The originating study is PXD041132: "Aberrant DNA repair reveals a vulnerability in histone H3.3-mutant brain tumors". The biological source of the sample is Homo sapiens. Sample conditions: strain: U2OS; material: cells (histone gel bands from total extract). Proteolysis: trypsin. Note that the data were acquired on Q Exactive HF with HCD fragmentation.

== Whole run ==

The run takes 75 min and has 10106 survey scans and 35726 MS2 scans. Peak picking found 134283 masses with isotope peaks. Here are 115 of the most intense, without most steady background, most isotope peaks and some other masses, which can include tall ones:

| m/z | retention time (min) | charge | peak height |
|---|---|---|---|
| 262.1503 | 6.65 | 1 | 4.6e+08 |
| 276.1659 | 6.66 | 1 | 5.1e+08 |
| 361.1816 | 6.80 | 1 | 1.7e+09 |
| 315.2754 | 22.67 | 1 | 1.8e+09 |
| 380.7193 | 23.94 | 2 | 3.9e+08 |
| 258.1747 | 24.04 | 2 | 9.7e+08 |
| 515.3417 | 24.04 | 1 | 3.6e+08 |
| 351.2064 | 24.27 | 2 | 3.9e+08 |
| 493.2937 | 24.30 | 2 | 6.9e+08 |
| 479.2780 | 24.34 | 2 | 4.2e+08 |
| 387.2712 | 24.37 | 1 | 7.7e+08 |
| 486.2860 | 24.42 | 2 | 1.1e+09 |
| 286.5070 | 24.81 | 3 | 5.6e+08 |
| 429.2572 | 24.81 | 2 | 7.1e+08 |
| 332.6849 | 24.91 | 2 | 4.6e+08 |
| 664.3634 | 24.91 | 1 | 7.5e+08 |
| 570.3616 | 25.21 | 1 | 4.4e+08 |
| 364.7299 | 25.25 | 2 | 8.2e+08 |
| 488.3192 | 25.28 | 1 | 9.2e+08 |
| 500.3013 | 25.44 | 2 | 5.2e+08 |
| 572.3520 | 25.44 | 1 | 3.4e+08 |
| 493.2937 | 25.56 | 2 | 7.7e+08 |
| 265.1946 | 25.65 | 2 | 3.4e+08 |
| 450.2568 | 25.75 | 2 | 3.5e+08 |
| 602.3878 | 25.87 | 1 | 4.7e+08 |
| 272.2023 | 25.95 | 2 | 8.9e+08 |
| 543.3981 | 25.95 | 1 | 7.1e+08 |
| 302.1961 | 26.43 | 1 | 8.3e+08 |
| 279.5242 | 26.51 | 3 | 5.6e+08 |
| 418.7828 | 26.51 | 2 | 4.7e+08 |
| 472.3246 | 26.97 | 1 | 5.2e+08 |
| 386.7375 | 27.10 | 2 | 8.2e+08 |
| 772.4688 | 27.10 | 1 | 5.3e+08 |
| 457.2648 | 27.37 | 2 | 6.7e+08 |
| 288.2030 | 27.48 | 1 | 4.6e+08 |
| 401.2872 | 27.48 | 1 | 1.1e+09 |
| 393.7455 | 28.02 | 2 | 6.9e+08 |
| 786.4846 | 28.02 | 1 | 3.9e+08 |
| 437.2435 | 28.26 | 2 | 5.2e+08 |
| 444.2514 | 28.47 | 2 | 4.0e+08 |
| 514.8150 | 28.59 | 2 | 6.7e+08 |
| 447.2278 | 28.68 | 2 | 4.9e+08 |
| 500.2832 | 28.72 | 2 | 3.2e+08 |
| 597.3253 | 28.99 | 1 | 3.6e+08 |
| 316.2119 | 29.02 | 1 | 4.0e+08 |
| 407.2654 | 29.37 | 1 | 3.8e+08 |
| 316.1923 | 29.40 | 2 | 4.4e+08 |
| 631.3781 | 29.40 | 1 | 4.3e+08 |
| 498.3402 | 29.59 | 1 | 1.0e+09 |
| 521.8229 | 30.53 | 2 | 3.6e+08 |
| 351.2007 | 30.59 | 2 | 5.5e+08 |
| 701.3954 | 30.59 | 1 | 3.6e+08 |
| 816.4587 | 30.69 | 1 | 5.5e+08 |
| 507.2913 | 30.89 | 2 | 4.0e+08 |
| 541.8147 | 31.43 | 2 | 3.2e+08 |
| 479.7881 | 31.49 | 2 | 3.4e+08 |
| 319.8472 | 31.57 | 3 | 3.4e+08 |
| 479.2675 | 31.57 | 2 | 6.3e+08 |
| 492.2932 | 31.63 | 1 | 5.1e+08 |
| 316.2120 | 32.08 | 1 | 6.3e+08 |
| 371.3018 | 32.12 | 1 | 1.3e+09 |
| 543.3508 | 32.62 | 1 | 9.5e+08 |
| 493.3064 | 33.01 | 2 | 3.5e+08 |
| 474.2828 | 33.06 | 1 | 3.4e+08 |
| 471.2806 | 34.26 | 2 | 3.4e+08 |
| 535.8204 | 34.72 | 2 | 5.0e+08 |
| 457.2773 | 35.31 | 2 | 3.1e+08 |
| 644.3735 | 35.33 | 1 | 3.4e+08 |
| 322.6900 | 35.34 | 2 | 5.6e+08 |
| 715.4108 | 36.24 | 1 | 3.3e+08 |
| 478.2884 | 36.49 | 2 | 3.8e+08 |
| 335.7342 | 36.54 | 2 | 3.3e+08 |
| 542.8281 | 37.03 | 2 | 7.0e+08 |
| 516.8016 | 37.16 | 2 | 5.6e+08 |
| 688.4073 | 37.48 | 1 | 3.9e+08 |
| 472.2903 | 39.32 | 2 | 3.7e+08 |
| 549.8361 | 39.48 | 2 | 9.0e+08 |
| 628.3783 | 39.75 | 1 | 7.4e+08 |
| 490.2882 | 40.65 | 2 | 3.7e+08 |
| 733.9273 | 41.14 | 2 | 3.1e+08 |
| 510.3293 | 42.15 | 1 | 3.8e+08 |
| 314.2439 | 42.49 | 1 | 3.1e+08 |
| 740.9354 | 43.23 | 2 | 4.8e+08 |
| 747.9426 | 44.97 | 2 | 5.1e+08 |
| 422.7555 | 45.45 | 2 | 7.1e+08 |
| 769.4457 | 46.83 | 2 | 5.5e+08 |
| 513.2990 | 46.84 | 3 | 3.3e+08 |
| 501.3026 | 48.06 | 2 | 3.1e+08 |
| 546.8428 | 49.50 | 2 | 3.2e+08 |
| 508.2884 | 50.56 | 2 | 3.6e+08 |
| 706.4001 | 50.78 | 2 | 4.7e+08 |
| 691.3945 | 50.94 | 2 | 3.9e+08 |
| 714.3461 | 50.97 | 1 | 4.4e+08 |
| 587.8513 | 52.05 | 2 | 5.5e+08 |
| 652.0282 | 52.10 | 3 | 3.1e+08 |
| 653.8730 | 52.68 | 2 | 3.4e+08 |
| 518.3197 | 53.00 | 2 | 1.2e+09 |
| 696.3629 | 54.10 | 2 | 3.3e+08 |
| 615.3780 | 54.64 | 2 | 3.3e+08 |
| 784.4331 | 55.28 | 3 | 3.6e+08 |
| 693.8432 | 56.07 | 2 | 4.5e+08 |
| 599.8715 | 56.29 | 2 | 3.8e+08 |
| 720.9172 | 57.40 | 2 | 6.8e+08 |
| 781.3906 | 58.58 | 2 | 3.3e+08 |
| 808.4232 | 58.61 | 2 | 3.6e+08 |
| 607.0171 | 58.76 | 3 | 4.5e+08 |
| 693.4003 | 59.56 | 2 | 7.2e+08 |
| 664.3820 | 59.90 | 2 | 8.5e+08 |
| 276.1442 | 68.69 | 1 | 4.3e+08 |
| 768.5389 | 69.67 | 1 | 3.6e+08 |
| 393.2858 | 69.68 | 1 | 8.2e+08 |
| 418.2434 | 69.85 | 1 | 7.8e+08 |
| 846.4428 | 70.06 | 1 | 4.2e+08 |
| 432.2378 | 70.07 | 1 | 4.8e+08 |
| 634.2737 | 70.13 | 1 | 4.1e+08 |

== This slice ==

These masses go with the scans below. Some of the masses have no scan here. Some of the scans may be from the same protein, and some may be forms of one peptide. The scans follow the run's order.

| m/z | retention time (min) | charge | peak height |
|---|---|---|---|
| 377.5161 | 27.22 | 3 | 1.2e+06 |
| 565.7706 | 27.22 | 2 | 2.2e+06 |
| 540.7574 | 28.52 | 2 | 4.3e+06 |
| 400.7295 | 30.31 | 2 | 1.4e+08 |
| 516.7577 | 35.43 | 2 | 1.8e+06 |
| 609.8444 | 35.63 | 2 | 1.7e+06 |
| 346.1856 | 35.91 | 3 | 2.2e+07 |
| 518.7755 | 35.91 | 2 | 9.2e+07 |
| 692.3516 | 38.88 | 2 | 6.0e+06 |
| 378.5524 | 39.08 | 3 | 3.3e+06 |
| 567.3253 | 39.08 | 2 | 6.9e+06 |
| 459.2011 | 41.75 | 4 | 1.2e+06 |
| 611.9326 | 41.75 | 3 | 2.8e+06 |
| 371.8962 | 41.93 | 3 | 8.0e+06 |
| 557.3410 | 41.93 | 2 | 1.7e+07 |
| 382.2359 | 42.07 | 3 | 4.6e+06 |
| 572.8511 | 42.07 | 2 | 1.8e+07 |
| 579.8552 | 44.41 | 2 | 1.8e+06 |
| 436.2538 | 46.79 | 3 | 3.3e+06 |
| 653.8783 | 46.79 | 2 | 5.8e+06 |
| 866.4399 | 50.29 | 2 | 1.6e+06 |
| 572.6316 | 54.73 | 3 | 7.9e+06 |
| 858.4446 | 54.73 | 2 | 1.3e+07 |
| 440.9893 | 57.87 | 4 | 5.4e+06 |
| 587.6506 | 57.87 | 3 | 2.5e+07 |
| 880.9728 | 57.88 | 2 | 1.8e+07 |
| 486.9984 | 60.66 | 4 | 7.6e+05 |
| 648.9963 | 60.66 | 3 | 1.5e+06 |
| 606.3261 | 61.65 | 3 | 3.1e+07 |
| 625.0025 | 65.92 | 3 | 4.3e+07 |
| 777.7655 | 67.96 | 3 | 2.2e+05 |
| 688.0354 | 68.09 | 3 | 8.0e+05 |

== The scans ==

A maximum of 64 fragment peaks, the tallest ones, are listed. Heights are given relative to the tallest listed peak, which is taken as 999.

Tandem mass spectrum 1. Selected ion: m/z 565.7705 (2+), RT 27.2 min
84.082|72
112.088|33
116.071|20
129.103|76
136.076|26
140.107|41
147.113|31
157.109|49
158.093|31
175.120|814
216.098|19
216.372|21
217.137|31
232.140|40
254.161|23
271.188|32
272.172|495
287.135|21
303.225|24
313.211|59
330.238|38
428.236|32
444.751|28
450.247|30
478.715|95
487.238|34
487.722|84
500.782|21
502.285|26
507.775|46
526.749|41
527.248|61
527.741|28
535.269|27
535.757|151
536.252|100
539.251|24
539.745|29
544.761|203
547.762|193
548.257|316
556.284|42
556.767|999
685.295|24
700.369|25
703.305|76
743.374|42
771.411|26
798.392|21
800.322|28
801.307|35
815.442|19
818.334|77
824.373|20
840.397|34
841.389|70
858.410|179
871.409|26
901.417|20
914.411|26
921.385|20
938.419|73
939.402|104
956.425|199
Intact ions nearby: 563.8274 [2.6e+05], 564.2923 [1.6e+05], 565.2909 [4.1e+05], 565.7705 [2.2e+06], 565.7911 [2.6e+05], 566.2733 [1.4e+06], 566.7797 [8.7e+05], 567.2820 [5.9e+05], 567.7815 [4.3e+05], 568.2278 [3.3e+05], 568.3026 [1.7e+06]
Sequences that fit:
- RRDSYYDR	98%
From: Transformer-2 protein homolog alpha (TRA2A, Q13595)
Ion assignments:
112.09: imm(R-NH3)
136.08: imm(Y)
157.11: y1-H2O
158.09: y1-NH3
175.12: y1
313.21: b2
428.24: b3
478.72: b7^2
487.72: y7^2
556.77: precursor-H2O^2
685.30: y5-H2O
703.31: y5
800.32: y6-H2O
801.31: y6-NH3
818.33: y6
824.37: b6-NH3
841.39: b6
938.42: b7-H2O
939.40: b7-NH3
956.43: b7

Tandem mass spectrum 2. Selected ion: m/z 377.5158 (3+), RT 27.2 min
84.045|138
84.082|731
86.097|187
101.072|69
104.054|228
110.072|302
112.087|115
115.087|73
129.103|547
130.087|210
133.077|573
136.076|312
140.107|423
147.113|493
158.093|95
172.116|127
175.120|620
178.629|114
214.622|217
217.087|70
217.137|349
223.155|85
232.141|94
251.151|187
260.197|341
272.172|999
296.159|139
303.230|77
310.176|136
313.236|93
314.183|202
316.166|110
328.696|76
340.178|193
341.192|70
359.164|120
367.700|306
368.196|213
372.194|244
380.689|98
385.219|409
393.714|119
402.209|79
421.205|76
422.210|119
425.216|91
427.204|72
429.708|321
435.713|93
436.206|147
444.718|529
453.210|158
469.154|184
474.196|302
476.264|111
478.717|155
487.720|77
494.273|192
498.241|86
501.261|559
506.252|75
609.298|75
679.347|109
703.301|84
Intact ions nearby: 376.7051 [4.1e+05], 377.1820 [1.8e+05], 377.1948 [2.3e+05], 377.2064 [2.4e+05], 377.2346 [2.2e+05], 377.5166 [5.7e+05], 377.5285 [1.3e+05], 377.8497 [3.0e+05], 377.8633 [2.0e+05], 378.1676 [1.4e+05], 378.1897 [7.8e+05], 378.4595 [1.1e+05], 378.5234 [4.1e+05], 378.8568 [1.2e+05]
Same neutral mass as scan 1, in a different charge state and at about the same time. Shared peaks include scan 1's b7^2, y1, y5 and y7^2.
Sequences that fit:
- RRDSYYDR	90%
From: Transformer-2 protein homolog alpha (TRA2A, Q13595)
Ion assignments:
112.09: imm(R-NH3)
136.08: imm(Y)
158.09: y1-NH3
175.12: y1
214.62: b3^2
421.21: b6^2
453.21: y3
478.72: b7^2
487.72: y7^2
498.24: b4-NH3
703.30: y5

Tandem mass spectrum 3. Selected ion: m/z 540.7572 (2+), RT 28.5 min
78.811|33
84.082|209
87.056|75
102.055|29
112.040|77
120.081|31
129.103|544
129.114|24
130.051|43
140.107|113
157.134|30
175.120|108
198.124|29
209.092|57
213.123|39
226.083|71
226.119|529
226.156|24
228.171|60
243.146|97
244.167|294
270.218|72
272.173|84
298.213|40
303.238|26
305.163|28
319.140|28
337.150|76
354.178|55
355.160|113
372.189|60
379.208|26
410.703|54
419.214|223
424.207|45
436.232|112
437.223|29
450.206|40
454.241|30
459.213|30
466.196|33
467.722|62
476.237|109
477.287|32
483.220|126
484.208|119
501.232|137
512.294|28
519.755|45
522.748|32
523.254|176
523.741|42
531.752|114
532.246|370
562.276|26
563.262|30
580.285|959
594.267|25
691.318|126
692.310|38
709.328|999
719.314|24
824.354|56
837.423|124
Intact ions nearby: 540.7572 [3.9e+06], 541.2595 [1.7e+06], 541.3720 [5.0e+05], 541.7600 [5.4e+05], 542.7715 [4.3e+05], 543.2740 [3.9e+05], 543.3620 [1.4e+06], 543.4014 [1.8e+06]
Sequences that fit:
- [Acetyl]-SNKEGSGGFR	99%
From: Translin-associated protein X (TSNAX, Q99598)
Ion assignments:
84.08: imm(K-NH3)
87.06: imm(N)
102.06: a1
120.08: imm(F)
129.11: imm(R)
130.05: b1
175.12: y1
226.08: b2-H2O
243.15: int NK
305.16: y2-NH3
354.18: b3-H2O
372.19: b3
379.21: y3
410.70: y8-NH3^2
419.21: y8^2
436.23: y4
467.72: y9-NH3^2
476.24: y9^2
483.22: b4-H2O
484.21: b4-NH3
501.23: b4
531.75: precursor-H2O^2
532.25: precursor-NH3^2
562.28: y6-H2O
563.26: y6-NH3
580.29: y6
691.32: y7-H2O
692.31: y7-NH3
709.33: y7
837.42: y8

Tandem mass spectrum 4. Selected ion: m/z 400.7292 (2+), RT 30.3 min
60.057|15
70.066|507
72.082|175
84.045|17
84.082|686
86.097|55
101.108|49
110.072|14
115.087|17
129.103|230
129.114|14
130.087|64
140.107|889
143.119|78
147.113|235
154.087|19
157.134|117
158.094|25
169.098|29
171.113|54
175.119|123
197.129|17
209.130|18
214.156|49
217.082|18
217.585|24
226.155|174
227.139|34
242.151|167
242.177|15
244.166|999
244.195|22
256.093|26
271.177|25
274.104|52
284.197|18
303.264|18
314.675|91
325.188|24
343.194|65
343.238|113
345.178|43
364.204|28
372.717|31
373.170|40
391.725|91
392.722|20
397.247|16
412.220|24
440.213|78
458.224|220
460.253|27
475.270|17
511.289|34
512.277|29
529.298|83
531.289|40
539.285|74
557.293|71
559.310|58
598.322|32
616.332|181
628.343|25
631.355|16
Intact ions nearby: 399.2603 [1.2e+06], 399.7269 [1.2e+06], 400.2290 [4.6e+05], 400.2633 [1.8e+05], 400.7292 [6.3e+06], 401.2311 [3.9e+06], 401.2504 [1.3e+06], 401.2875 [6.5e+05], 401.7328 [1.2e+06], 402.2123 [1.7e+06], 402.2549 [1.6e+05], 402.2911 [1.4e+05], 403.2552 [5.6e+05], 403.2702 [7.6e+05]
Sequences that fit:
- K[Propionyl]GTDVPK	65%
- [Propionyl]-KGTDVPK	20%
The site of the modification is ambiguous.
From: Annexin A2 (ANXA2, P07355) (or a close relative)
Ion assignments (top candidate):
70.07: imm(P)
72.08: imm(V)
84.08: imm(K-NH3)
101.11: imm(K)
129.10: y1-H2O
130.09: y1-NH3
147.11: y1
157.13: a1
197.13: int VP
214.16: a2
217.08: int TD
226.16: y2-H2O
227.14: y2-NH3
242.15: b2
244.17: y2
256.09: int GTD-H2O
274.10: int GTD
325.19: b3-H2O
343.24: y3
373.17: int GTDV
391.73: precursor-H2O^2
440.21: b4-H2O
458.22: b4
529.30: a5
539.29: b5-H2O
557.29: b5
559.31: y5
598.32: y6-H2O
616.33: y6

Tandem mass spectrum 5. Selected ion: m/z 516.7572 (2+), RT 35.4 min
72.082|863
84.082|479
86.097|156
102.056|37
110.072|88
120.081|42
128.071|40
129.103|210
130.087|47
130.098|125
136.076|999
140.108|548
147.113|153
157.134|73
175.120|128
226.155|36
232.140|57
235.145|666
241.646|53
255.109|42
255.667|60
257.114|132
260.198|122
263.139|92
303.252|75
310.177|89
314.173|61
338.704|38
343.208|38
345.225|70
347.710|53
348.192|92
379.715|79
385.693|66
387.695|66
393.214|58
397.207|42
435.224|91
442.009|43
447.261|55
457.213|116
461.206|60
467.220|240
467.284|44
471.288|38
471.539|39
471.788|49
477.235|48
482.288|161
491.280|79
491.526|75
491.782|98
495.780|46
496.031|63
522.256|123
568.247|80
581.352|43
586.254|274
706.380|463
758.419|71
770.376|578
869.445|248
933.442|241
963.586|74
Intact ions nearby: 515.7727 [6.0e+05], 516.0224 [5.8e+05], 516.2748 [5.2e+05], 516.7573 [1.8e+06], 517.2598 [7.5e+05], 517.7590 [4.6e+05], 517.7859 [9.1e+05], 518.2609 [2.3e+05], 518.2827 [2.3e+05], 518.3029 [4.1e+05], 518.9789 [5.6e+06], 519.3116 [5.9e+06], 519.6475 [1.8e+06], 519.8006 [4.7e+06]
Sequences that fit:
- VYK[Propionyl]EM[Oxidation]YK	90%
From: Annexin A2 (ANXA2, P07355) (or a close relative)
Ion assignments:
72.08: imm(V)
84.08: imm(K-NH3)
102.06: imm(E)
129.10: y1-H2O
130.09: y1-NH3
136.08: imm(Y)
147.11: y1
235.15: a2
263.14: b2
310.18: y2
314.17: int K[Propionyl]E
348.19: int YK[Propionyl]
385.69: y5^2
393.21: y3-CH4SO
435.22: y6-CH4SO^2
447.26: b3
457.21: y3
461.21: int K[Propionyl]EM[Oxidation]
467.22: y6^2
477.24: int YK[Propionyl]E
522.26: y4-CH4SO
568.25: y4-H2O
586.25: y4
706.38: y5-CH4SO
770.38: y5
869.45: y6-CH4SO
933.44: y6

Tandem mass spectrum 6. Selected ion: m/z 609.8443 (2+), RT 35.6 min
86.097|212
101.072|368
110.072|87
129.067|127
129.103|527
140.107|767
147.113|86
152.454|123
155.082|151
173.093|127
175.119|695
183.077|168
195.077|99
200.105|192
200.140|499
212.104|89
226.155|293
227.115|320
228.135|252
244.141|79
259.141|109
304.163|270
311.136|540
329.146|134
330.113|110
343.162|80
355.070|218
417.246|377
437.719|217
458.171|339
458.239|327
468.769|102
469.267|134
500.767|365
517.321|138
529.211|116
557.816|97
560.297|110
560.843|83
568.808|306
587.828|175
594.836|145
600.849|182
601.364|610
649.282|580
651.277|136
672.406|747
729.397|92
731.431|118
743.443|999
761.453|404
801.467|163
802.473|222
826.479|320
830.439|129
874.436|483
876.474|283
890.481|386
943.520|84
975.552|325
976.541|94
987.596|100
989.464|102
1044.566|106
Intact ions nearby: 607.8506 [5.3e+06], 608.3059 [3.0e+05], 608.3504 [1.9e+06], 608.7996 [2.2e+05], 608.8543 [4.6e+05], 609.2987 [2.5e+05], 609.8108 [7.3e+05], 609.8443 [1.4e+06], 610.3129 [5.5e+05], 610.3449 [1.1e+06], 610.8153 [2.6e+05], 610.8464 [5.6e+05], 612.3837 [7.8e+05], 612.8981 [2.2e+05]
Sequences that fit:
- SRVDSK[Propionyl]TLTR	90%
From: BOS complex subunit NCLN (NCLN, Q969V3)
Ion assignments:
86.10: imm(L/I)
175.12: y1
227.12: b2-NH3
244.14: b2
259.14: y2-NH3
458.24: b4
557.82: y9-NH3^2
600.85: precursor-H2O^2
729.40: b6
743.44: y6-H2O
761.45: y6
830.44: b7
876.47: y7
943.52: b8
975.55: y8
1044.57: b9

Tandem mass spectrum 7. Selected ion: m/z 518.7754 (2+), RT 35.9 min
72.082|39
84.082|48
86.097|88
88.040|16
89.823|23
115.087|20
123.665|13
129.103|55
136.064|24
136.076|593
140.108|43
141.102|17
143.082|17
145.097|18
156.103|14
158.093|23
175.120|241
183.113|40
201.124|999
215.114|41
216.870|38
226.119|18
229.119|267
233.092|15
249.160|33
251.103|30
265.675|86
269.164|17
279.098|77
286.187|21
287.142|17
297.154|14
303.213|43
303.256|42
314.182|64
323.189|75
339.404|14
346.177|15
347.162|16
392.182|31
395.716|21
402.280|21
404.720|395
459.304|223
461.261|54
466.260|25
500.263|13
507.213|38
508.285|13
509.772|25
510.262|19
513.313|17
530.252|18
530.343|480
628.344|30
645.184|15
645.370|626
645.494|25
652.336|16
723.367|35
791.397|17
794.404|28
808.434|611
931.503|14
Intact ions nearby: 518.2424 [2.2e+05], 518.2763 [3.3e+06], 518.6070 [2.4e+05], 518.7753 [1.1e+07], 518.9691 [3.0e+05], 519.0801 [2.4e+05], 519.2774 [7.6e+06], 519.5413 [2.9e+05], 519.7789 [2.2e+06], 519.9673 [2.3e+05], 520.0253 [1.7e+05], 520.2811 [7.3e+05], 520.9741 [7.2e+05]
Sequences that fit:
- DLYDAGVKR	99%
From: Annexin A2 (ANXA2, P07355) (or a close relative)
Ion assignments:
72.08: imm(V)
84.08: imm(K-NH3)
86.10: imm(L/I)
88.04: a1
136.08: imm(Y)
158.09: y1-NH3
175.12: y1
201.12: a2
229.12: b2
251.10: int YD-CO
265.68: y5^2
279.10: int YD
286.19: y2-NH3
303.21: y2
314.18: y6-H2O^2
323.19: y6^2
392.18: b3
395.72: y7-H2O^2
402.28: y3
404.72: y7^2
459.30: y4
461.26: y8^2
507.21: b4
509.77: precursor-H2O^2
510.26: precursor-NH3^2
513.31: y5-NH3
530.34: y5
628.34: y6-NH3
645.37: y6
808.43: y7

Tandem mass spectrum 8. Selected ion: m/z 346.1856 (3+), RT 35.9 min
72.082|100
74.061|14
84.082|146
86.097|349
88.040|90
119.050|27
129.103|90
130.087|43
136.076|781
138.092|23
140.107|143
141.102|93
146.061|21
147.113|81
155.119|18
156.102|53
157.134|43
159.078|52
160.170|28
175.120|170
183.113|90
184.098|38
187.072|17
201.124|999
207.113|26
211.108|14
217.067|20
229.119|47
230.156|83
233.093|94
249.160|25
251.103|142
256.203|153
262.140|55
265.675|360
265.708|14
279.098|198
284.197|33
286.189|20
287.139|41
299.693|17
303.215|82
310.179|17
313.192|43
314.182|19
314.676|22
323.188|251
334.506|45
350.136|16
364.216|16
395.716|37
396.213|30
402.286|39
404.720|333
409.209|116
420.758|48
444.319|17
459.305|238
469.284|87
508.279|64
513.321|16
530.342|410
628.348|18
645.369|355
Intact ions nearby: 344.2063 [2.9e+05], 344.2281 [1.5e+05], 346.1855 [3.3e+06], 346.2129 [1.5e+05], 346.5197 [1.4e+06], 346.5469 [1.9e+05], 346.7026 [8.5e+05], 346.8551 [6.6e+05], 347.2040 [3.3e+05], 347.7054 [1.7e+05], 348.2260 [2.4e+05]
Same neutral mass as scan 7, at another charge and at about the same time. Recurring here: scan 7's y2, y3, y4, y5, y5^2, y6, y6^2 and y7^2.
Sequences that fit:
- DLYDAGVKR	99%
From: Annexin A2 (ANXA2, P07355) (or a close relative)
Ion assignments:
72.08: imm(V)
84.08: imm(K-NH3)
86.10: imm(L/I)
88.04: a1
136.08: imm(Y)
159.08: int DA-CO
175.12: y1
187.07: int DA
201.12: a2
211.11: b2-H2O
229.12: b2
230.16: y4^2
251.10: int YD-CO
265.68: y5^2
279.10: int YD
286.19: y2-NH3
303.22: y2
314.18: y6-H2O^2
314.68: y6-NH3^2
323.19: y6^2
350.14: int YDA
395.72: y7-H2O^2
402.29: y3
404.72: y7^2
459.31: y4
513.32: y5-NH3
530.34: y5
628.35: y6-NH3
645.37: y6

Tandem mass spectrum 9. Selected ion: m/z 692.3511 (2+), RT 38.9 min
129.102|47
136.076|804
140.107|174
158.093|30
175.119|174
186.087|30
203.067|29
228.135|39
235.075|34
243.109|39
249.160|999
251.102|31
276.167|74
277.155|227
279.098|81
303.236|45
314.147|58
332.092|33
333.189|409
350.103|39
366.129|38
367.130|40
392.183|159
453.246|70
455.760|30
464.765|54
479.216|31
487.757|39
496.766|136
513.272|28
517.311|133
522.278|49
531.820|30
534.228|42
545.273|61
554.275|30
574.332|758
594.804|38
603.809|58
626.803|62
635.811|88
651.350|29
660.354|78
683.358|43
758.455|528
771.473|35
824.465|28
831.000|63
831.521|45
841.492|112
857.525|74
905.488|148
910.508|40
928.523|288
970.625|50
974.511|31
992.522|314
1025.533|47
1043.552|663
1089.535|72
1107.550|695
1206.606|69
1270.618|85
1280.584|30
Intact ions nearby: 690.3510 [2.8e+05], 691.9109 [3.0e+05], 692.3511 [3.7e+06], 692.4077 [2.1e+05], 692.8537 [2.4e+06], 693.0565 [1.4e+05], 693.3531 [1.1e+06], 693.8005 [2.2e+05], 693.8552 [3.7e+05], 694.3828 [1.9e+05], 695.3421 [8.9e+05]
Sequences that fit:
- LYDSM[Oxidation]K[Propionyl]GK[Propionyl]GTR	90%
From: Annexin A2 (ANXA2, P07355) (or a close relative)
Ion assignments:
136.08: imm(Y)
158.09: y1-NH3
175.12: y1
203.07: int DS
235.08: int SM[Oxidation]
249.16: a2
251.10: int YD-CO
276.17: y2
277.16: b2
279.10: int YD
332.09: int DSM[Oxidation]-H2O
333.19: y3
350.10: int DSM[Oxidation]
366.13: int YDS
392.18: b3
453.25: y7^2
464.77: y8-CH4SO^2
479.22: b4
487.76: y8-H2O^2
496.77: y8^2
517.31: y4
522.28: y9-CH4SO^2
534.23: int DSM[Oxidation]K[Propionyl]
545.27: y9-H2O^2
554.28: y9^2
574.33: y5
603.81: y10-CH4SO^2
626.80: y10-H2O^2
635.81: y10^2
660.35: precursor-CH4SO^2
758.46: y6
841.49: y7-CH4SO
905.49: y7
928.52: y8-CH4SO
974.51: y8-H2O
992.52: y8
1043.55: y9-CH4SO
1089.54: y9-H2O
1107.55: y9
1270.62: y10

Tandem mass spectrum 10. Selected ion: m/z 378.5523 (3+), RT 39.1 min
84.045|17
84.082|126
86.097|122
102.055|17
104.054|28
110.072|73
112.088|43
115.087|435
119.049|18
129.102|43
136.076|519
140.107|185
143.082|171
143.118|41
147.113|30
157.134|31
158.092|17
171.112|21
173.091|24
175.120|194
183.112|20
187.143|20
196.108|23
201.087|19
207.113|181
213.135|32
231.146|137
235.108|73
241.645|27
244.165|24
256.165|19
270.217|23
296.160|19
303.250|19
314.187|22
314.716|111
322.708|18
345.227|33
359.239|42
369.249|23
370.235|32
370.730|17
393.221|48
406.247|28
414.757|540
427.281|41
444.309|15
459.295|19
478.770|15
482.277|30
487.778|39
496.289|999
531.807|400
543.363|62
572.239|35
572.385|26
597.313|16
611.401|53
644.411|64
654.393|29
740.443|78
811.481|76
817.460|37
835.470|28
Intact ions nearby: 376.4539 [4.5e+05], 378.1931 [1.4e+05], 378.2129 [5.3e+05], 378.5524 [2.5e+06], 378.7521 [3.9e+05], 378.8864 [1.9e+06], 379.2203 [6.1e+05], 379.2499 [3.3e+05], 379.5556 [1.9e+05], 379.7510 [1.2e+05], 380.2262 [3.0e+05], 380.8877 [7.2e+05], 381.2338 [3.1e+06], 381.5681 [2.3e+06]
Sequences that fit:
- AAYAEK[Propionyl]LRR	90%
From: Glycerol-3-phosphate phosphatase (PGP, A6NDG6)
Ion assignments:
84.05: imm(E-H2O)
86.10: imm(L/I)
102.06: imm(E)
112.09: imm(R-NH3)
115.09: a2
136.08: imm(Y)
143.08: b2
158.09: y1-NH3
173.09: int AE-CO
175.12: y1
201.09: int AE
207.11: int AY-CO
235.11: int AY
314.72: y4^2
370.24: y5-H2O^2
406.25: y6-NH3^2
414.76: y6^2
427.28: y3-NH3
444.31: y3
487.78: y7-NH3^2
496.29: y7^2
531.81: y8^2
611.40: y4-NH3
740.44: y5-NH3
811.48: y6-NH3

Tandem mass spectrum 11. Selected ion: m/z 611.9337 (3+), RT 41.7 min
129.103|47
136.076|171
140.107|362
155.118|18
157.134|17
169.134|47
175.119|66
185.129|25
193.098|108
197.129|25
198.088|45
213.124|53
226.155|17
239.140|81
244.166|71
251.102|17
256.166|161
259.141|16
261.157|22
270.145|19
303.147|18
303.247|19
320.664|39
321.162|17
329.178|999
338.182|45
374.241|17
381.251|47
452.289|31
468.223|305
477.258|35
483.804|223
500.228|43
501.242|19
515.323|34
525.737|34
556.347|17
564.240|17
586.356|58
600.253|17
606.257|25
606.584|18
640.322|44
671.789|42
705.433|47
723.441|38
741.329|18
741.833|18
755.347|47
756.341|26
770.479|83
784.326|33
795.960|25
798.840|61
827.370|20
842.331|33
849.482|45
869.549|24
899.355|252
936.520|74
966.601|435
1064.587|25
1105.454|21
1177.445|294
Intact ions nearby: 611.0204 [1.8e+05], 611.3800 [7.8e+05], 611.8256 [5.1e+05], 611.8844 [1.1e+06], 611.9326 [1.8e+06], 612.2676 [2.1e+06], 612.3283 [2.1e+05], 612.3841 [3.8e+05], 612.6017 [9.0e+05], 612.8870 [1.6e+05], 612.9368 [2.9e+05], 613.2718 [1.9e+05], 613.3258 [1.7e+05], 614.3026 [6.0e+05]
Sequences that fit:
- GYDRYEDYDYRYR	99%
From: Transformer-2 protein homolog alpha (TRA2A, Q13595)
Ion assignments:
136.08: imm(Y)
175.12: y1
193.10: a2
320.66: y4-NH3^2
329.18: y4^2
338.18: y2
468.22: y6^2
477.26: y3-NH3
500.23: y10^3
525.74: y7^2
564.24: int DRYE
606.26: precursor-NH3^3
640.32: y4-NH3
671.79: y9^2
741.33: y10-NH3^2
741.83: y10-NH3^2 iso1
755.35: y5-NH3
784.33: b6
798.84: y11-NH3^2
899.36: b7
1177.45: b9

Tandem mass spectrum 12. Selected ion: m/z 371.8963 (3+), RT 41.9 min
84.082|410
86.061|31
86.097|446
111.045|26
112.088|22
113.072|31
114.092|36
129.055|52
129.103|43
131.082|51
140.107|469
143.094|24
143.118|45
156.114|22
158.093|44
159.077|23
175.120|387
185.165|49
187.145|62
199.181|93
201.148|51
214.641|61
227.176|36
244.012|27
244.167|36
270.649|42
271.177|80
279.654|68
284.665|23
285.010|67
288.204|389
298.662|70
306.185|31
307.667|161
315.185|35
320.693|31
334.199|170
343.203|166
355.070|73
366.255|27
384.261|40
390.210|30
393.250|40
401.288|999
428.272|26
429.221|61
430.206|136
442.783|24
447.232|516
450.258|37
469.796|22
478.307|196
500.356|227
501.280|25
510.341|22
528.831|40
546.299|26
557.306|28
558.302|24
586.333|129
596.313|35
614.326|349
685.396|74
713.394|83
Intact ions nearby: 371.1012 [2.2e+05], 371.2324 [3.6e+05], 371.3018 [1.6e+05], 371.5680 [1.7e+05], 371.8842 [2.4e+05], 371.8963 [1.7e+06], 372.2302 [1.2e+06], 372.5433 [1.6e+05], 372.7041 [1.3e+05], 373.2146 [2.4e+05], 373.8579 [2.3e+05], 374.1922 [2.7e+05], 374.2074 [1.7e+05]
Sequences that fit:
- GTRDK[Propionyl]VLIR	90%
From: Annexin A2 (ANXA2, P07355) (or a close relative)
Ion assignments:
86.10: imm(L/I)
112.09: imm(R-NH3)
131.08: a2
158.09: b3^2
159.08: b2
175.12: y1
199.18: int LI-CO
201.15: y3^2
227.18: int LI
271.18: y2-NH3
288.20: y2
298.66: b5-H2O^2
307.67: b5^2
384.26: y3-NH3
401.29: y3
430.21: b4
469.80: y7-NH3^2
478.31: y7^2
500.36: y4
528.83: y8^2
557.31: int TRDK[Propionyl]
586.33: a5
596.31: b5-H2O
614.33: b5
685.40: a6
713.39: b6

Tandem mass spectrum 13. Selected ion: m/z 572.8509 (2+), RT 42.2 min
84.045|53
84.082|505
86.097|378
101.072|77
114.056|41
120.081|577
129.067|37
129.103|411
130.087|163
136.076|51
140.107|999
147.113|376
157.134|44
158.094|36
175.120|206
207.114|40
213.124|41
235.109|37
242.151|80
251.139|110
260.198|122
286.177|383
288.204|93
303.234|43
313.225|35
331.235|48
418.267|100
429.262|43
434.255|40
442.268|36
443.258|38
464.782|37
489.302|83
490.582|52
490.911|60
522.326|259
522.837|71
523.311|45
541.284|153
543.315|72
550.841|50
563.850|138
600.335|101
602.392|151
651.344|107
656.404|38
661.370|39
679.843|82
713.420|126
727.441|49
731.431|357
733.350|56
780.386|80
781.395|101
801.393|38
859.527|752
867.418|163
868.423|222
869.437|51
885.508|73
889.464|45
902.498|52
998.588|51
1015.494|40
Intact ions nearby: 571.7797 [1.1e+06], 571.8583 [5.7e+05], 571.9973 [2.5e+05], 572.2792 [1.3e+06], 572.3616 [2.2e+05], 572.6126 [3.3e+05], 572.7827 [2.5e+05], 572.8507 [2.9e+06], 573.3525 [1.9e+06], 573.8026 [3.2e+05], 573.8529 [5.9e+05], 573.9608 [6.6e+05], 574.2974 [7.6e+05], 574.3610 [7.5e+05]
Sequences that fit:
- TK[Propionyl]KELASALK	90%
From: Annexin A2 (ANXA2, P07355) (or a close relative)
Ion assignments:
84.05: imm(E-H2O)
84.08: imm(K-NH3)
86.10: imm(L/I)
129.10: y1-H2O
130.09: y1-NH3
147.11: y1
260.20: y2
286.18: b2
313.23: y3-H2O
331.24: y3
418.27: y4
434.26: b8-H2O^2
442.27: int K[Propionyl]KE
443.26: b8^2
489.30: y5
522.33: y9^2
543.32: b4
563.85: precursor-H2O^2
602.39: y6
656.40: b5
713.42: y7-H2O
727.44: b6
731.43: y7
859.53: y8
885.51: b8
998.59: b9

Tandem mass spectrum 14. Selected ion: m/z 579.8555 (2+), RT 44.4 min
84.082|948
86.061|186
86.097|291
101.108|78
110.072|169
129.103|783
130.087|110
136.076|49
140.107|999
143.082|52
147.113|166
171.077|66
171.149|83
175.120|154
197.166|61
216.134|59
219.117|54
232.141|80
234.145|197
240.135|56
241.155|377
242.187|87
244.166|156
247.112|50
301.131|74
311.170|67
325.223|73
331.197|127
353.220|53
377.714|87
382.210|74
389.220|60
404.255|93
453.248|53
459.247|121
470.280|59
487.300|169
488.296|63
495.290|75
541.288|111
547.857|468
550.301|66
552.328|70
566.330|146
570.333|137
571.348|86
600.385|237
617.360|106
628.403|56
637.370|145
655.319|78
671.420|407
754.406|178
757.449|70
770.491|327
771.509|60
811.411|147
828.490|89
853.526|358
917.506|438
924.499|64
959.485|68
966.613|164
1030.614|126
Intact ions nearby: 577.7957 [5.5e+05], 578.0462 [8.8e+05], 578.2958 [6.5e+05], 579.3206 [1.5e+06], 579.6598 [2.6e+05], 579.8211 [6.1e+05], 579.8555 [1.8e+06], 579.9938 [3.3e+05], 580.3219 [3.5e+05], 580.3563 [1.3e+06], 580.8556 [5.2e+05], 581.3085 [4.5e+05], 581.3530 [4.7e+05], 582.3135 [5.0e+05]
Sequences that fit:
- KLM[Oxidation]VALAK[Propionyl]GR	90%
From: Annexin A2 (ANXA2, P07355) (or a close relative)
Ion assignments:
84.08: imm(K-NH3)
86.10: imm(L/I)
101.11: a1
175.12: y1
232.14: y2
242.19: b2
325.22: b3-CH4SO
389.22: b3
470.28: b4-H2O
487.30: y4
488.30: b4
547.86: precursor-CH4SO^2
571.35: precursor-NH3^2
600.39: y5
671.42: y6
770.49: y7
853.53: y8-CH4SO
966.61: y9-CH4SO
1030.61: y9

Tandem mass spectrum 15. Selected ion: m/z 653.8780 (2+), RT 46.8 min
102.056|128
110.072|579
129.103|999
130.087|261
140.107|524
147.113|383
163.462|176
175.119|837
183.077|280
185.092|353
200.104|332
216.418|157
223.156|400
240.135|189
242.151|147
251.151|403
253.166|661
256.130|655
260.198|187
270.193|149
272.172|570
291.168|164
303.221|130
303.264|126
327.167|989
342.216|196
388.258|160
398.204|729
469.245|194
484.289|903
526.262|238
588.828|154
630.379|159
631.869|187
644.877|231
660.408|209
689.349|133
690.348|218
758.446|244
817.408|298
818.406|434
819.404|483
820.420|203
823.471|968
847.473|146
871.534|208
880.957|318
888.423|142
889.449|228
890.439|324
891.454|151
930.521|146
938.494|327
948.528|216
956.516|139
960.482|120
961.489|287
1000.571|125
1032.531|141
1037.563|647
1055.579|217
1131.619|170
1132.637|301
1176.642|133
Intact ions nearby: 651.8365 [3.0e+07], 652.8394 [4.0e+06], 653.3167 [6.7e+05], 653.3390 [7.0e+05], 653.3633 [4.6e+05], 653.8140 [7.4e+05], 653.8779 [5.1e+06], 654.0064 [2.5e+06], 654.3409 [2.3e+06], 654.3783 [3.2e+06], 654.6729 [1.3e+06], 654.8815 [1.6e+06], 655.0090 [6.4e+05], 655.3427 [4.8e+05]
Sequences that fit:
- IRVDYSITK[Propionyl]R	90%
From: Transformer-2 protein homolog alpha (TRA2A, Q13595)
Ion assignments:
175.12: y1
253.17: b2-NH3
270.19: b2
342.22: y2-NH3
484.29: b4
588.83: y9-NH3^2
644.88: precursor-H2O^2
660.41: y5
823.47: y6
847.47: b7
938.49: y7
948.53: b8
1037.56: y8
1132.64: b9
1176.64: y9-NH3

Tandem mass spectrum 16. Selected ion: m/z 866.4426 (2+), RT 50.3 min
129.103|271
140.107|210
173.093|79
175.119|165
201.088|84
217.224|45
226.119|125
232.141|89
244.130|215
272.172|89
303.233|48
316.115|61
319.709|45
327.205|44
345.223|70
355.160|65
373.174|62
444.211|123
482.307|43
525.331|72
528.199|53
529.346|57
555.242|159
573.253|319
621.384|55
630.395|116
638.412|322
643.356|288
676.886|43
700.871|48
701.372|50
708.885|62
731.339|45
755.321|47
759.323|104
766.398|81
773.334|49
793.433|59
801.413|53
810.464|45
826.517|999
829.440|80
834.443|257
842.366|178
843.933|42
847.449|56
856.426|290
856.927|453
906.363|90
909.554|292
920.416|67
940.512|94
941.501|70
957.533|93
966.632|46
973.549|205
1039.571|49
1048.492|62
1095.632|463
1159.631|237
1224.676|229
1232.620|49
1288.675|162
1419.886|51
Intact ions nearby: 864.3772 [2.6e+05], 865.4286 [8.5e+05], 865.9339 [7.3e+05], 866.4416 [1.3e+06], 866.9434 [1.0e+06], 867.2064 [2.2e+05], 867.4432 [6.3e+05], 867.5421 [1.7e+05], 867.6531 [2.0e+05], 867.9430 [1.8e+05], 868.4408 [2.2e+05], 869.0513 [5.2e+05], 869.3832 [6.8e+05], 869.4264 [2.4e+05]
Sequences that fit:
- AEDKEWM[Oxidation]PVTK[Propionyl]LGR	90%
From: Small ribosomal subunit protein uS5 (RPS2, P15880)
Ion assignments:
173.09: a2
175.12: y1
201.09: b2
232.14: y2
316.12: b3
345.22: y3
355.16: int EDK-H2O
373.17: int EDK
444.21: b4
529.35: y4
555.24: b5-H2O
573.25: b5
630.40: y5
676.89: y11-CH4SO^2
708.89: y11^2
766.40: y12^2
826.52: y7
834.44: precursor-CH4SO^2
842.37: b7-CH4SO
906.36: b7
909.55: y8-CH4SO
973.55: y8
1095.63: y9-CH4SO
1159.63: y9
1224.68: y10-CH4SO
1288.68: y10

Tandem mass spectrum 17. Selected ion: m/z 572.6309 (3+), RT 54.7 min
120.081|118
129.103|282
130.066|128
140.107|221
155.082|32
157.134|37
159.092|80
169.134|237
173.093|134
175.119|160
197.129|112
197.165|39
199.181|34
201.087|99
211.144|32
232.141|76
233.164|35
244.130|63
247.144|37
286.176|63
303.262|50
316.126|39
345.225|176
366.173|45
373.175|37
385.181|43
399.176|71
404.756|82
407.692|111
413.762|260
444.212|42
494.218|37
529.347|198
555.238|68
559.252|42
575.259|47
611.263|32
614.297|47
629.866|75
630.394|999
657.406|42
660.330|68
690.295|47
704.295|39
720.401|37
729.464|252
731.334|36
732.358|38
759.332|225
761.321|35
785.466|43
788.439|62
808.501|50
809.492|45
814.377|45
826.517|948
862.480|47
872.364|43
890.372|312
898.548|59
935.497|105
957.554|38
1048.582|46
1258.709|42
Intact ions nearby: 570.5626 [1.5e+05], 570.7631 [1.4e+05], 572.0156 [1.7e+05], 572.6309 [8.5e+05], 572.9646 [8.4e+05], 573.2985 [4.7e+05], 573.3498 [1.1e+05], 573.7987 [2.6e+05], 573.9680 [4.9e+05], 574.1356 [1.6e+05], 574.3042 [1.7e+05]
Compared with scan 16, this peptide measures about 16.00 Da lighter. Shared peaks include scan 16's b2, b4, y1, y2, y3, y4, y5 and y7. Shifted by that mass: that scan's b7 to 890.37, y8 to 957.55.
Sequences that fit:
- AEDKEWMPVTK[Propionyl]LGR	90%
From: Small ribosomal subunit protein uS5 (RPS2, P15880)
Ion assignments:
159.09: imm(W)
169.13: int PV-CO
173.09: a2
175.12: y1
197.13: int PV
201.09: b2
232.14: y2
244.13: int DK
286.18: int TK[Propionyl]
345.23: y3
373.18: int EDK
404.76: y7-H2O^2
413.76: y7^2
444.21: b4
494.22: b8^2
529.35: y4
555.24: b5-H2O
559.25: int DKEW
630.39: y5
729.46: y6
731.33: a6
759.33: b6
808.50: y7-H2O
809.49: y7-NH3
826.52: y7
872.36: b7-H2O
890.37: b7
957.55: y8

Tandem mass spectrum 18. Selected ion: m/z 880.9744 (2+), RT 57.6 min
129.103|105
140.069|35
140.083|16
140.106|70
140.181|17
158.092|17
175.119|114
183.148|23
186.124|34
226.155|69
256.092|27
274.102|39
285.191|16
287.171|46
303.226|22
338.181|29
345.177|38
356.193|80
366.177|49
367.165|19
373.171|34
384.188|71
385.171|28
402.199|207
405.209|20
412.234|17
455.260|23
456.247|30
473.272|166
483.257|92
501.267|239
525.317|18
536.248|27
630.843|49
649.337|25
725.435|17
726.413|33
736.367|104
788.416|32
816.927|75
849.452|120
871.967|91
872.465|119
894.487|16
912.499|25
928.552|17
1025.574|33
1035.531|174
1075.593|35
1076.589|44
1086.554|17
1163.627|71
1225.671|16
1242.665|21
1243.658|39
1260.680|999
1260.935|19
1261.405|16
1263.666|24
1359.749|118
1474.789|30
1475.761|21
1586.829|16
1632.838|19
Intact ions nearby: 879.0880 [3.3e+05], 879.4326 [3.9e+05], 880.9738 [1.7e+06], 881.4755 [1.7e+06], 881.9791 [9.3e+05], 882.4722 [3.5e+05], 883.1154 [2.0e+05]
Sequences that fit:
- KGTDVPKWISIMTER	99%
From: Annexin A2 (ANXA2, P07355) (or a close relative)
Ion assignments:
158.09: y1-NH3
175.12: y1
186.12: b2
226.16: int PK
256.09: int GTD-H2O
274.10: int GTD
287.17: b3
373.17: int GTDV
384.19: b4-H2O
385.17: b4-NH3
402.20: b4
405.21: y3
412.23: int PKW
473.27: a5
483.26: b5-H2O
501.27: b5
525.32: int PKWI
536.25: y4
630.84: y10^2
649.34: y5
725.44: int PKWISI
726.41: b7
736.37: y6
788.42: y13^2
816.93: y14^2
849.45: y7
871.97: precursor-H2O^2
872.47: precursor-NH3^2
894.49: b8-H2O
912.50: b8
1025.57: b9
1035.53: y8
1163.63: y9
1242.67: y10-H2O
1243.66: y10-NH3
1260.68: y10
1359.75: y11
1586.83: b14
1632.84: y14

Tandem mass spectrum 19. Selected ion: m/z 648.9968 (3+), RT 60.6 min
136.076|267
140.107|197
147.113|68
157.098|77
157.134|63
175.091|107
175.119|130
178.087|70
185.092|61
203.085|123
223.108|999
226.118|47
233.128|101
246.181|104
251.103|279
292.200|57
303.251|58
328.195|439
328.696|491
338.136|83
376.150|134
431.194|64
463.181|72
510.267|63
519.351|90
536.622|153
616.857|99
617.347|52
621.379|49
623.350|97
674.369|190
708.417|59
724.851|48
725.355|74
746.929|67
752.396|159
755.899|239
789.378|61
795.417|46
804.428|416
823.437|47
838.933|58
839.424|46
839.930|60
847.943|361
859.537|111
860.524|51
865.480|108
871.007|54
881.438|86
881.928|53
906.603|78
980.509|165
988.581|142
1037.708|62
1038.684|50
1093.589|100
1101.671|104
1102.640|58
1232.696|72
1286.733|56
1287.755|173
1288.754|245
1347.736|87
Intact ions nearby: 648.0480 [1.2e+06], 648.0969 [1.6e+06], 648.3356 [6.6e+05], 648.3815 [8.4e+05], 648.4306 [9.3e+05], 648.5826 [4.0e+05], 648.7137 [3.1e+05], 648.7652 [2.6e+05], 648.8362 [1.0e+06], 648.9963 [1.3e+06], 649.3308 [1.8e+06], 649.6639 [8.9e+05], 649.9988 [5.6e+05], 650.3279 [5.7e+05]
Sequences that fit:
- SYSPYDMLESIRKEVK	99%
From: Annexin A2 (ANXA2, P07355) (or a close relative)
Ion assignments:
136.08: imm(Y)
147.11: y1
157.10: int SP-CO
185.09: int SP
223.11: a2
246.18: y2
251.10: b2
338.14: b3
376.15: int PYD
463.18: int SPYD
536.62: y13^3
616.86: y10^2
674.37: y11^2
755.90: y12^2
795.42: y13-H2O^2
804.43: y13^2
838.93: y14-H2O^2
839.42: y14-NH3^2
839.93: y14-NH3^2 iso1
847.94: y14^2
859.54: y7
988.58: y8
1101.67: y9
1232.70: y10
1347.74: y11
Further peaks fit a co-eluting peptide: MALDIEIATYR (2+, m/z 648.34): y1 175.12, b2 203.09, b4 431.19, y4 510.27, y5 623.35, y6 752.40, y7 865.48, y8 980.51, y9 1093.59

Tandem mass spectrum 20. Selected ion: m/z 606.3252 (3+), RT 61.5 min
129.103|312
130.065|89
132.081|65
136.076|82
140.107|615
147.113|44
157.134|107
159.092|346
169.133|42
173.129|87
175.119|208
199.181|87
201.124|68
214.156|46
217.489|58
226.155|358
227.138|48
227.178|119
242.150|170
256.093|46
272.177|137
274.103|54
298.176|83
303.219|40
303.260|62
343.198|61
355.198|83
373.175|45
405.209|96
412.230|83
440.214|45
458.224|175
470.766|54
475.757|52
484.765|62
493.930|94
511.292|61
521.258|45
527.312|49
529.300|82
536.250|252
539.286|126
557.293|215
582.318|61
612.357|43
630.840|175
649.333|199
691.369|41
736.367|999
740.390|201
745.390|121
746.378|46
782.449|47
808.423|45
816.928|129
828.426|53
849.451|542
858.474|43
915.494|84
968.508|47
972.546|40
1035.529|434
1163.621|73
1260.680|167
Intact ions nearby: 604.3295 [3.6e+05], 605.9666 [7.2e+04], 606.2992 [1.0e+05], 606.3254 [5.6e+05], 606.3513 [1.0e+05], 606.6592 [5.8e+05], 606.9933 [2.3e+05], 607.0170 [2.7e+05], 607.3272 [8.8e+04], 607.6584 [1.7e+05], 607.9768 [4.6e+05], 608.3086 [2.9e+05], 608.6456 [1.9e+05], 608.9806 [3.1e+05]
Compared with scan 18, this peptide measures about 56.02 Da heavier. The peaks in common include scan 18's y5, y6, y7, y8, y9, y10, y10^2 and y14^2. Moved by the same mass: that scan's b2 to 242.15, b3 to 343.20, b4 to 458.22, b5 to 557.29, b7 to 782.45.
Sequences that fit:
- [Propionyl]-KGTDVPKWISIMTER	50%
- K[Propionyl]GTDVPKWISIMTER	35%
The site of the modification is ambiguous.
From: Annexin A2 (ANXA2, P07355) (or a close relative)
Ion assignments (top candidate):
157.13: a1
159.09: imm(W)
173.13: int IS-CO
175.12: y1
201.12: int IS
214.16: a2
226.16: int PK
242.15: b2
256.09: int GTD-H2O
274.10: int GTD
343.20: b3
373.18: int GTDV
405.21: y3
440.21: b4-H2O
458.22: b4
475.76: b8-H2O^2
484.77: b8^2
529.30: a5
536.25: y4
539.29: b5-H2O
557.29: b5
582.32: y9^2
630.84: y10^2
649.33: y5
736.37: y6
782.45: b7
816.93: y14^2
849.45: y7
1035.53: y8
1163.62: y9
1260.68: y10

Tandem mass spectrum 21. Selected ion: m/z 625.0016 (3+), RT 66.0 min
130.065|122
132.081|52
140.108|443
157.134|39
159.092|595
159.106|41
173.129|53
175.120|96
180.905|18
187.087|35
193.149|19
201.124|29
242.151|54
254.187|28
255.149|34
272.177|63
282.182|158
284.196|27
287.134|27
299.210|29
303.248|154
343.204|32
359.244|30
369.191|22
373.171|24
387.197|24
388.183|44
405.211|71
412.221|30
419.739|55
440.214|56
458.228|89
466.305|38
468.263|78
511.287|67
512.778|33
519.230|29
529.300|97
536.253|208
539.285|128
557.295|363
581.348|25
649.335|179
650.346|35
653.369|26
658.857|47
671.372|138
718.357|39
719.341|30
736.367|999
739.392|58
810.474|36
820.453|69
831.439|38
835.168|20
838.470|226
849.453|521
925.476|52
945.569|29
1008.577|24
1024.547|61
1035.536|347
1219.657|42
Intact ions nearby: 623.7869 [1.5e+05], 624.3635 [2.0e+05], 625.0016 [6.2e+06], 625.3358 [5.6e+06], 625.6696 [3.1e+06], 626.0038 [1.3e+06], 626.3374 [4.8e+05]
Relative to scan 18, the neutral mass is about 112.05 Da heavier. The peaks in common include that scan's y1, y3, y4, y5, y6, y7 and y8. Moved by the same mass: that scan's b7 to 838.47, b8 to 1024.55.
Sequences that fit:
- [Propionyl]-KGTDVPK[Propionyl]WISIMTER	80%
- K[Propionyl]GTDVPK[Propionyl]WISIMTER	5%
The site of the modification is ambiguous.
From: Annexin A2 (ANXA2, P07355) (or a close relative)
Ion assignments (top candidate):
157.13: a1
159.09: imm(W)
173.13: int IS-CO
175.12: y1
201.12: int IS
242.15: b2
254.19: int PK[Propionyl]-CO
282.18: int PK[Propionyl]
287.13: y2-NH3
373.17: int GTDV
387.20: y3-H2O
388.18: y3-NH3
405.21: y3
419.74: b7^2
440.21: b4-H2O
458.23: b4
468.26: int PK[Propionyl]W
512.78: b8^2
519.23: y4-NH3
529.30: a5
536.25: y4
539.29: b5-H2O
557.30: b5
581.35: int PK[Propionyl]WI
649.34: y5
650.35: y10-NH3^2
658.86: y10^2
718.36: y6-H2O
719.34: y6-NH3
736.37: y6
810.47: a7
820.45: b7-H2O
831.44: y7-H2O
838.47: b7
849.45: y7
1024.55: b8
1035.54: y8
1219.66: y9

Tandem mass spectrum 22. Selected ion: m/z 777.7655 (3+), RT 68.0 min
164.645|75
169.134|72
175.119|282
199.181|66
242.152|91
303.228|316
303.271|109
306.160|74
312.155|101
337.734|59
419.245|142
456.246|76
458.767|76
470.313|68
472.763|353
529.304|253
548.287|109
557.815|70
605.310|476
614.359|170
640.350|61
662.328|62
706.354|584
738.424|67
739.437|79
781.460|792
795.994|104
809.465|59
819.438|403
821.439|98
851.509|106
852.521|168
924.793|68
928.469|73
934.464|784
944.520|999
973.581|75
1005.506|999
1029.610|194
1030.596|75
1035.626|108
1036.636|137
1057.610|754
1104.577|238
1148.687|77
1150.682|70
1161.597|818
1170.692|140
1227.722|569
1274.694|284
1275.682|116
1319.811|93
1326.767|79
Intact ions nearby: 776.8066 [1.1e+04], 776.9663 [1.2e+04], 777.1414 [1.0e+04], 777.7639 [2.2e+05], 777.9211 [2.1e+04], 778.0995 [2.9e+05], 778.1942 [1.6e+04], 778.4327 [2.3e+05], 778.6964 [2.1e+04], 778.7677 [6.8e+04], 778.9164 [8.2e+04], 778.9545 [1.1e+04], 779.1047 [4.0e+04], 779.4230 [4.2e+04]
Sequences that fit:
- LRVTPVDYLLGVADLTGELMR	99%
From: Translin-associated protein X (TSNAX, Q99598)
Ion assignments:
175.12: y1
306.16: y2
312.16: int PVD
419.25: y3
470.31: b4
472.76: b8^2
529.30: b9^2
548.29: y4
605.31: y5
614.36: b11^2
706.35: y6
781.46: b7
819.44: y7
934.46: y8
944.52: b8
1005.51: y9
1029.61: a9
1057.61: b9
1104.58: y10
1161.60: y11
1170.69: b10
1227.72: b11
1274.69: y12
1326.77: b12

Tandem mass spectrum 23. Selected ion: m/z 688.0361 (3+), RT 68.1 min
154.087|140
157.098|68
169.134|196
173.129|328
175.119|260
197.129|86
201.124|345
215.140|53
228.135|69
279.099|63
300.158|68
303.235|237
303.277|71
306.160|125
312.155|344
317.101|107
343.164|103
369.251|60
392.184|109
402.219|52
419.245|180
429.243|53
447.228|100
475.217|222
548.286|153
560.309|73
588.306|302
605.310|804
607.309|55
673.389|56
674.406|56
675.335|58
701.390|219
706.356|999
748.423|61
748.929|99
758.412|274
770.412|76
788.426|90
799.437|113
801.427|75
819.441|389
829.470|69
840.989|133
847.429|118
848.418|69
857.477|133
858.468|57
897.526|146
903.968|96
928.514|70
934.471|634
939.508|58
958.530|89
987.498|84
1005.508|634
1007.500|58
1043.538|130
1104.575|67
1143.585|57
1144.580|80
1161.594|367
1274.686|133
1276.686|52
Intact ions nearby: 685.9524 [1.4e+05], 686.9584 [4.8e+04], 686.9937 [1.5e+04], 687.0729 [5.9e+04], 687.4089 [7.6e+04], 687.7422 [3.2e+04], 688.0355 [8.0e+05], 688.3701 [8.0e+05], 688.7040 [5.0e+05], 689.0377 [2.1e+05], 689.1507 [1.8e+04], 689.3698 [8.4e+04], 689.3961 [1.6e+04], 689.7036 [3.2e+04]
Relative to scan 22, the neutral mass is about 269.19 Da lighter. Shared peaks include that scan's y5, y6, y7, y8, y9, y10, y11 and y12. Moved by the same mass: scan 22's b4 to 201.12 (b2 here), b8 to 675.34 (b6 here), b9 to 788.43 (b7 here), b11 to 958.53 (b9 here).
Sequences that fit:
- VTPVDYLLGVADLTGELMR	99%
From: Translin-associated protein X (TSNAX, Q99598)
Ion assignments:
157.10: int GV
169.13: int PV-CO
173.13: a2
175.12: y1
197.13: int PV
201.12: b2
215.14: int LT
228.14: int GVA
279.10: int DY
300.16: int ADL
306.16: y2
312.16: int PVD
343.16: int GVAD
392.18: int DYL
402.22: y3-NH3
419.25: y3
475.22: int PVDY
548.29: y4
588.31: int PVDYL
605.31: y5
675.34: b6
701.39: int PVDYLL
706.36: y6
770.41: b7-H2O
788.43: b7
801.43: y7-H2O
819.44: y7
934.47: y8
958.53: b9
987.50: y9-H2O
1005.51: y9
1104.58: y10
1143.59: y11-H2O
1144.58: y11-NH3
1161.59: y11
1274.69: y12

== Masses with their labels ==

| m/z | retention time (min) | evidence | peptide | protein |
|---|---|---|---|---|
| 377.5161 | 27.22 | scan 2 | RRDSYYDR | TRA2A |
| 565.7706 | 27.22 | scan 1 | RRDSYYDR | TRA2A |
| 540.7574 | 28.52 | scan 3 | [Acetyl]-SNKEGSGGFR | TSNAX |
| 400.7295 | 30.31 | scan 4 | K[Propionyl]GTDVPK (site uncertain) | ANXA2 (or a close relative) |
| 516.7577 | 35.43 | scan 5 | VYK[Propionyl]EM[Oxidation]YK | ANXA2 (or a close relative) |
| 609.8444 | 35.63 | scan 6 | SRVDSK[Propionyl]TLTR | NCLN |
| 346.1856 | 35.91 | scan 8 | DLYDAGVKR | ANXA2 (or a close relative) |
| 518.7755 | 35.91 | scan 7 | DLYDAGVKR | ANXA2 (or a close relative) |
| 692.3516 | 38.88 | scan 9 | LYDSM[Oxidation]K[Propionyl]GK[Propionyl]GTR | ANXA2 (or a close relative) |
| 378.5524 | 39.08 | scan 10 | AAYAEK[Propionyl]LRR | PGP |
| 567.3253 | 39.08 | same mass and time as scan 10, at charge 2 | AAYAEK[Propionyl]LRR | PGP |
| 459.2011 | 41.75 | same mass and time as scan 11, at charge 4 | GYDRYEDYDYRYR | TRA2A |
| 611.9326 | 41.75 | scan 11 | GYDRYEDYDYRYR | TRA2A |
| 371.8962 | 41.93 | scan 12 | GTRDK[Propionyl]VLIR | ANXA2 (or a close relative) |
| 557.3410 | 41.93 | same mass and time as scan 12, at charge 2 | GTRDK[Propionyl]VLIR | ANXA2 (or a close relative) |
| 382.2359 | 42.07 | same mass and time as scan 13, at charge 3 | TK[Propionyl]KELASALK | ANXA2 (or a close relative) |
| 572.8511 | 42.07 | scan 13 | TK[Propionyl]KELASALK | ANXA2 (or a close relative) |
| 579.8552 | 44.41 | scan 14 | KLM[Oxidation]VALAK[Propionyl]GR | ANXA2 (or a close relative) |
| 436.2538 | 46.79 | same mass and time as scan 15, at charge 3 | IRVDYSITK[Propionyl]R | TRA2A |
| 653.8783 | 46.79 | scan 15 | IRVDYSITK[Propionyl]R | TRA2A |
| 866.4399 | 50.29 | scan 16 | AEDKEWM[Oxidation]PVTK[Propionyl]LGR | RPS2 |
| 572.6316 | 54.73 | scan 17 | AEDKEWMPVTK[Propionyl]LGR | RPS2 |
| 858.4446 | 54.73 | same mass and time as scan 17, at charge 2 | AEDKEWMPVTK[Propionyl]LGR | RPS2 |
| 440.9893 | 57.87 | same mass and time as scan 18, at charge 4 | KGTDVPKWISIMTER | ANXA2 (or a close relative) |
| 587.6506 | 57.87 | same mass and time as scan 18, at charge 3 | KGTDVPKWISIMTER | ANXA2 (or a close relative) |
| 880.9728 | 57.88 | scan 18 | KGTDVPKWISIMTER | ANXA2 (or a close relative) |
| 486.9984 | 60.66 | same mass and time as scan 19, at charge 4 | SYSPYDMLESIRKEVK | ANXA2 (or a close relative) |
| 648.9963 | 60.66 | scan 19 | SYSPYDMLESIRKEVK | ANXA2 (or a close relative) |
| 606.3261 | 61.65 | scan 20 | [Propionyl]-KGTDVPKWISIMTER (site uncertain) | ANXA2 (or a close relative) |
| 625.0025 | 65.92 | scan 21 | [Propionyl]-KGTDVPK[Propionyl]WISIMTER (site uncertain) | ANXA2 (or a close relative) |
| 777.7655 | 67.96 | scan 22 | LRVTPVDYLLGVADLTGELMR | TSNAX |
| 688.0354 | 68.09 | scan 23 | VTPVDYLLGVADLTGELMR | TSNAX |

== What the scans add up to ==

- Scans 1, 2, 11 and 15: 3 peptides of Transformer-2 protein homolog alpha (TRA2A, Q13595). These scans cover residues 190-199, 233-240 and 245-257 of its 282 residues.
- Scans 3, 22 and 23: 3 peptides of Translin-associated protein X (TSNAX, Q99598). These scans cover residues 2-11 and 180-200 of its 290 residues.
- Scans 4, 5, 7, 8, 9, 12, 13, 14, 18, 19, 20 and 21: 9 peptides of Annexin A2 (ANXA2, P07355). These scans cover residues 79-88, 146-152, 169-178, 197-220, 234-249 and 274-290 of its 339 residues. Each could also come from a close relative.